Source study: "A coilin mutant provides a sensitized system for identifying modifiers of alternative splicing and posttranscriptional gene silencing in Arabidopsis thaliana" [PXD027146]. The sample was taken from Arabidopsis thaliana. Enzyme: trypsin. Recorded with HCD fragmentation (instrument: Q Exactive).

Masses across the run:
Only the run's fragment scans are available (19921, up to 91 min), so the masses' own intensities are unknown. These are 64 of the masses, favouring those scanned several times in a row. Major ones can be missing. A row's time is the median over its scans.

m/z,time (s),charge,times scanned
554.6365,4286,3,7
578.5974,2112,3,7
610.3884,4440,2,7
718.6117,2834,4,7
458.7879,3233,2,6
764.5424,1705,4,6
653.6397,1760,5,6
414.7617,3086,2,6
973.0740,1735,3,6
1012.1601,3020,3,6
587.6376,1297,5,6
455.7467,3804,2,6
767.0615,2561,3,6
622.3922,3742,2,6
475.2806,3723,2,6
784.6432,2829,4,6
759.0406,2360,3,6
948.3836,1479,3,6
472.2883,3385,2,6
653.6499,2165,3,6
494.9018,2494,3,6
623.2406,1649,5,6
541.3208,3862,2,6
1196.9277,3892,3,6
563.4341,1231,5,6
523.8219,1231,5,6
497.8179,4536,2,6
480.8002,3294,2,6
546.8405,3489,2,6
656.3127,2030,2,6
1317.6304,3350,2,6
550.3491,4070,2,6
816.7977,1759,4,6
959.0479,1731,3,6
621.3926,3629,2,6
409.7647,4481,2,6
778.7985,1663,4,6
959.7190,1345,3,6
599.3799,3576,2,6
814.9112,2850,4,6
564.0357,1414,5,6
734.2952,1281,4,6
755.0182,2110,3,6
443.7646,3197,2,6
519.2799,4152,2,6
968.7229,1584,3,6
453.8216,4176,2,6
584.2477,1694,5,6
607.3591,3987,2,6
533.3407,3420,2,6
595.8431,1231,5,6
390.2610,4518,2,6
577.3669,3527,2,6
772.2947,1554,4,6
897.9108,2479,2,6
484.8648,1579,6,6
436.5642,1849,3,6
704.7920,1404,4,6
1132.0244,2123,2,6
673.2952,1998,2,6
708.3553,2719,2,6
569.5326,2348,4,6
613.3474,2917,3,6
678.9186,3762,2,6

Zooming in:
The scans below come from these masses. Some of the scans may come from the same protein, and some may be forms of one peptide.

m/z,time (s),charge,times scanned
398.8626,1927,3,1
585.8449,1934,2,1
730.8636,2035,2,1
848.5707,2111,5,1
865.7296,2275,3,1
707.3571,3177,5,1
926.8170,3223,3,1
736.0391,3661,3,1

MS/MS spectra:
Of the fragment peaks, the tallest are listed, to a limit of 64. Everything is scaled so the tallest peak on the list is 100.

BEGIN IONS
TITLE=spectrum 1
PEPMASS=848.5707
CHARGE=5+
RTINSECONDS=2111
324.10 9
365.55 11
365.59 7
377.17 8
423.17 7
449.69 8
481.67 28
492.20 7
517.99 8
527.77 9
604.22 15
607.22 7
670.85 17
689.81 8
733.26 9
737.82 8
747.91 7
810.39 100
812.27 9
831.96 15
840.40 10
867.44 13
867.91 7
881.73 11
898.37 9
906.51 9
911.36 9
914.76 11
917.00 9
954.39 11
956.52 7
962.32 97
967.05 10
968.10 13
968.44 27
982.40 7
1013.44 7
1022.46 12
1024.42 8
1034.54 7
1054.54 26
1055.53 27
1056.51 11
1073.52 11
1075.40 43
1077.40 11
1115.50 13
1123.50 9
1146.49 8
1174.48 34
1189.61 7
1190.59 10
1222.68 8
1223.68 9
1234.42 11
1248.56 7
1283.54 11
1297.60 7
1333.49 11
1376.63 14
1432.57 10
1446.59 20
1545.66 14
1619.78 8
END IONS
Explained peaks:
324.10  int YC(cam)
423.17  int VYC(cam)
481.67  b8++
604.22  b5+
733.26  b6+
810.39  y16++
881.73  y25+++
914.76  y26+++
962.32  b8+
968.10  y27+++
968.44  y27+++ 13C
1022.46  y28+++
1034.54  y20++
1055.53  y11-H2O+
1056.51  y11-NH3+
1073.52  y11+
1075.40  b9+
1077.40  b18-H2O++
1146.49  a10+
1174.48  b10+
1297.60  y13+
1619.78  y16+
Top hit: DRGC(cam)DENDIVYC(cam)VDDDDDHVVIPPQSHSEASNAAAQPK
Reliability: good, 90%
Alternative assignments: nothing close

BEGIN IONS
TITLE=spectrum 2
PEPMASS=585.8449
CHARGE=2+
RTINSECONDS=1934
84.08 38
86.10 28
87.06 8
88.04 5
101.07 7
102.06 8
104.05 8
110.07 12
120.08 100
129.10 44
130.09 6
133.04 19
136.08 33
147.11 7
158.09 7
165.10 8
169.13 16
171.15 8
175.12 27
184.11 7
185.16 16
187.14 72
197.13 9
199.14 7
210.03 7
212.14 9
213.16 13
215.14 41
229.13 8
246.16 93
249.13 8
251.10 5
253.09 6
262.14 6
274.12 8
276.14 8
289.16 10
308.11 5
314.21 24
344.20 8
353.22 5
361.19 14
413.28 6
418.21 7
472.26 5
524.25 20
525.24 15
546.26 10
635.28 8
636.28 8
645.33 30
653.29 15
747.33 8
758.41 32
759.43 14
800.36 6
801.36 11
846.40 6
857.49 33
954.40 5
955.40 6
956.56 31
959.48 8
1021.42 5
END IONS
Explained peaks:
86.10  immonium L/I
87.06  immonium N
101.07  immonium Q
102.06  immonium E
158.09  y1-NH3+
175.12  y1+
187.14  a2+
197.13  b2-H2O+
215.14  b2+
289.16  y2+
314.21  b3+
413.28  b4+
418.21  y3+
546.26  y4+
645.33  y5+
758.41  y6+
857.49  y7+
956.56  y8+
Top hit: TIVVLVQENR
Reliability: firm, 99%
Alternative assignments: nothing close

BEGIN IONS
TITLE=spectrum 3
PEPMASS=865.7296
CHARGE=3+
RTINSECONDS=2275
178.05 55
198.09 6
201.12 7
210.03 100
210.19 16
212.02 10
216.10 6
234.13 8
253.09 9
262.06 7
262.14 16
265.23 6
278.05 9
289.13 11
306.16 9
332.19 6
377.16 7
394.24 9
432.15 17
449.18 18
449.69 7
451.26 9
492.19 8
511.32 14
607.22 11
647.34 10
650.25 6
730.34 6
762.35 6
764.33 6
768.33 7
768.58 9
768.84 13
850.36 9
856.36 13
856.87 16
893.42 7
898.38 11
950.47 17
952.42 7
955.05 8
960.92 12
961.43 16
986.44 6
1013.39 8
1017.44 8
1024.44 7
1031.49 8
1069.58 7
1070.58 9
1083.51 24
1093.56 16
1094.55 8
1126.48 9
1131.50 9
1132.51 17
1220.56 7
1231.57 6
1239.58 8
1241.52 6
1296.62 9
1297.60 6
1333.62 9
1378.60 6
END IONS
Explained peaks:
306.16  a2+
332.19  y3+
449.18  b3+
647.34  y6+
762.35  y7+
952.42  y18-NH3++
960.92  y18++
961.43  y18++ 13C
986.44  y9+
1017.44  y19++
1024.44  b18++
1083.51  y10+
1131.50  y21++
1132.51  b20++
1220.56  y11+
Top hit: WFDLLSTPANDDHPSHDVSEGQK
Reliability: good, 90%
Alternative assignments: nothing close

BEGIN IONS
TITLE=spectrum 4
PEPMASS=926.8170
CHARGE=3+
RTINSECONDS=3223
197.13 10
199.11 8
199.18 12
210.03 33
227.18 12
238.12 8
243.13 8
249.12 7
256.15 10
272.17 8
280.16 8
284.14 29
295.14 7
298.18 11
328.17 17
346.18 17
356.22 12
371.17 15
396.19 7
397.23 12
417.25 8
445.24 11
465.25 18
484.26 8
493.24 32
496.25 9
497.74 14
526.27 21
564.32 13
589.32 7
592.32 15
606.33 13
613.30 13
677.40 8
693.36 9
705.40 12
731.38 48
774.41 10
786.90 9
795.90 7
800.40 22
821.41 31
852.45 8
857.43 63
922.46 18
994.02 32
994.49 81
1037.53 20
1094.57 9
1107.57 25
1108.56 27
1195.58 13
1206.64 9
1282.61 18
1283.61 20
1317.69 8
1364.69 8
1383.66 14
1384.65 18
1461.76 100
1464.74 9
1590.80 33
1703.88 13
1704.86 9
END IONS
Explained peaks:
197.13  b2+
199.11  int PT
243.13  int IE
249.12  int TF
272.17  y2+
280.16  b3-H2O+
284.14  int PW
295.14  int FF
298.18  b3+
328.17  int PTF-H2O
346.18  int PTF
371.17  int SPW
396.19  int TFF
397.23  int PWI
417.25  a4+
445.24  b4+
484.26  int ISPW
493.24  int PTFF
497.74  y9++
526.27  int PWIE
564.32  a5+
589.32  y5+
592.32  b5+
606.33  int PTFFI
677.40  a6+
693.36  int PTFFIS
705.40  b6+
731.38  y14++
774.41  b7-H2O+
786.90  y15-H2O++
795.90  y15++
800.40  y7+
852.45  y16++
857.43  y8+
994.02  y18++
994.49  y9+
1037.53  y19++
1107.57  y10+
1206.64  y11+
1317.69  b11+
1364.69  y13+
1461.76  y14+
1590.80  y15+
1703.88  y16+
Top hit: VPTFFISPWIEPGTVIHGPNGPYPR
Reliability: tentative, 50%
Alternative assignments: VPTFFISPWIEPGTVLHGPNGPYPR - tentative, 50%
These differ only by I and L, which have the same mass.

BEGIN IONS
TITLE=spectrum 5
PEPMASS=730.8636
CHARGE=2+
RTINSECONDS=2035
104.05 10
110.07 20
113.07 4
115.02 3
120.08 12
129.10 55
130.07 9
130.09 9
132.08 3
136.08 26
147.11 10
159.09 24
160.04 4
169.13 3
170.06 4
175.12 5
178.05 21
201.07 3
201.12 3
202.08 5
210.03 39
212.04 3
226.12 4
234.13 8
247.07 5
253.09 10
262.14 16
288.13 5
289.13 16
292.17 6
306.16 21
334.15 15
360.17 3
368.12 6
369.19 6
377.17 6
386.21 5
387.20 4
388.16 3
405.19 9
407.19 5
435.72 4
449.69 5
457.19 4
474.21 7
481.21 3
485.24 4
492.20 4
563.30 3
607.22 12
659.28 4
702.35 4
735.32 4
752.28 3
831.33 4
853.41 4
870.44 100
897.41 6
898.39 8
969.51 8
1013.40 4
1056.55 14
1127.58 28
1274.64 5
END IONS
Explained peaks:
120.08  immonium F
159.09  immonium W
175.12  y1+
226.12  int QP
306.16  a2+
334.15  b2+
369.19  y3-NH3+
386.21  y3+
387.20  y7++
405.19  b3+
435.72  y8++
474.21  b4-H2O+
485.24  int PASTQ
702.35  y6+
853.41  y8-NH3+
870.44  y8+
969.51  y9+
1056.55  y10+
1127.58  y11+
1274.64  y12+
Top hit: WFASVPASTQPNR
Reliability: good, 90%
Alternative assignments: nothing close

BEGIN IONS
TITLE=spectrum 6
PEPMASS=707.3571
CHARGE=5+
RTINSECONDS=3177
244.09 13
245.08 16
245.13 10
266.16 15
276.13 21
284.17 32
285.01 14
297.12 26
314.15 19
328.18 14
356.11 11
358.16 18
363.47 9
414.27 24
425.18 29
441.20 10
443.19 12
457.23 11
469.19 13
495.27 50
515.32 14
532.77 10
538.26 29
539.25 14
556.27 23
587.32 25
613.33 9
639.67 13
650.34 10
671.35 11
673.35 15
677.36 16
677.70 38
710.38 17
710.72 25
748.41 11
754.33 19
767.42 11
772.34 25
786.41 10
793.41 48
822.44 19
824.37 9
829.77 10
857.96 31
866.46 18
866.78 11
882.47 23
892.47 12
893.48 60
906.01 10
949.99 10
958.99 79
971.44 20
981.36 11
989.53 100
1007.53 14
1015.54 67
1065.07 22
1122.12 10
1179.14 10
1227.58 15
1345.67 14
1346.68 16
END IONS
Explained peaks:
244.09  b2+
245.08  int ED
245.13  int IM
266.16  y2-H2O+
276.13  int FQ
284.17  y2+
297.12  b3-H2O+
314.15  int NAQ
328.18  int DLV
358.16  int EDL
425.18  b4-H2O+
443.19  b4+
457.23  int EDLV
538.26  b5-H2O+
539.25  b5-NH3+
556.27  b5+
587.32  y9++
639.67  y17+++
677.36  y18+++
677.70  y18+++ 13C
710.38  y19+++
710.72  y19+++ 13C
754.33  b7-H2O+
772.34  b7+
786.41  y21+++
822.44  y14++
857.96  y15++
882.47  y7+
893.48  y16++
949.99  y17-H2O++
958.99  y17++
1015.54  y18++
1065.07  y19++
1179.14  y21++
1345.67  y11+
1346.68  y11+ 13C
Top hit: ENAQLSEFQEDLVIMAAGLKGDYKNEELIHK
Reliability: firm, 99%
Alternative assignments: nothing close

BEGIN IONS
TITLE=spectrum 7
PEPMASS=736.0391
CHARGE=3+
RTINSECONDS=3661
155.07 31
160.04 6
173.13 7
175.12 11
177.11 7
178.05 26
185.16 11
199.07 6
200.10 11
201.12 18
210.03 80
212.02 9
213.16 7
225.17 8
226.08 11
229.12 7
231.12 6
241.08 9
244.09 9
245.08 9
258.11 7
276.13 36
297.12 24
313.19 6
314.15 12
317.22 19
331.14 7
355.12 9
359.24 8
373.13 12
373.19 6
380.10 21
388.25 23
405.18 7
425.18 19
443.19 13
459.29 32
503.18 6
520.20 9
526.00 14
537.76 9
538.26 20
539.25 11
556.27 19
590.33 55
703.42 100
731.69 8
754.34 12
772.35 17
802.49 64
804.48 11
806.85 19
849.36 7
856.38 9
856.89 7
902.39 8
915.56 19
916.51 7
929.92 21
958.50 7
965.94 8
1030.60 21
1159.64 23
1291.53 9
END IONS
Compared with scan 6, the neutral mass is about 1326.65 Da lighter. The peaks in common include scan 6's b2+, b4+, b5+ and b7+.
Explained peaks:
173.13  int LS-CO
185.16  int LV-CO
200.10  int AQ
201.12  int LS
213.16  int LV
226.08  b2-H2O+
229.12  int DL
244.09  b2+
245.08  int ED
258.11  int QE
276.13  int FQ
297.12  b3-H2O+
313.19  int AQL
314.15  int NAQ
317.22  y3+
331.14  int MAAG
355.12  int QED-H2O
373.13  int QED
388.25  y4+
405.18  int EFQ
425.18  b4-H2O+
443.19  b4+
459.29  y5+
520.20  int FQED
538.26  b5-H2O+
539.25  b5-NH3+
556.27  b5+
590.33  y6+
703.42  y7+
754.34  b7-H2O+
772.35  b7+
802.49  y8+
902.39  b8-NH3+
915.56  y9+
1030.60  y10+
1159.64  y11+
1291.53  b11+
Top hit: ENAQLSEFQEDLVIMAAGLK
Reliability: firm, 99%
Alternative assignments: nothing close

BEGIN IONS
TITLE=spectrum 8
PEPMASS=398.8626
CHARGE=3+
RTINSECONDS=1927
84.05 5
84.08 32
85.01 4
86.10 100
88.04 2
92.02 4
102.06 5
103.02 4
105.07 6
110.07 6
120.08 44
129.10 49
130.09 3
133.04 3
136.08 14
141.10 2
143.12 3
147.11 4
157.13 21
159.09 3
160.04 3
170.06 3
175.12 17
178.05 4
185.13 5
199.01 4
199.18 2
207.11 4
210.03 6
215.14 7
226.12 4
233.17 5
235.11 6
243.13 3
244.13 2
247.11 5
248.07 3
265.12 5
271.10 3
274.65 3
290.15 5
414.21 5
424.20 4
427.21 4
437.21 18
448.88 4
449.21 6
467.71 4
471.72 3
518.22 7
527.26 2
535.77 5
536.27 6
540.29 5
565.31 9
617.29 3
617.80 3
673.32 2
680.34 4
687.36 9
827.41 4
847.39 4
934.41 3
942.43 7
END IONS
Explained peaks:
86.10  immonium L/I
88.04  immonium D
110.07  immonium H
120.08  immonium F
133.04  immonium C(cam)
233.17  a2+
271.10  y2+
424.20  y6++
427.21  y3+
467.71  y7++
540.29  y4+
687.36  y5+
847.39  y6+
934.41  y7+
Top hit: LFSC(cam)FIRHD
Reliability: firm, 99%
Alternative assignments: nothing close

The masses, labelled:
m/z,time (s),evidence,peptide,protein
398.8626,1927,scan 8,LFSC(cam)FIRHD,NPC4
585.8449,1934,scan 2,TIVVLVQENR,NPC4 (or a close relative)
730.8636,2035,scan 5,WFASVPASTQPNR,NPC4
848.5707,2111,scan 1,DRGC(cam)DENDIVYC(cam)VDDDDDHVVIPPQSHSEASNAAAQPK,NPC4
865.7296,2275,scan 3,WFDLLSTPANDDHPSHDVSEGQK,NPC4
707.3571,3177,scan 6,ENAQLSEFQEDLVIMAAGLKGDYKNEELIHK,NPC4
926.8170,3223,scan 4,VPTFFISPWIEPGTVIHGPNGPYPR (I or L uncertain),NPC4
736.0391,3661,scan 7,ENAQLSEFQEDLVIMAAGLK,NPC4

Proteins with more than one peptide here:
- Scans 1, 2, 3, 4, 5, 6, 7 and 8: 8 peptides of Non-specific phospholipase C4 (NPC4, Q9SRQ7). These scans cover residues 16-25, 150-162, 252-274, 338-362, 424-454, 484-521 and 530-538 of its 538 residues. 1 of the peptides could also come from a close relative.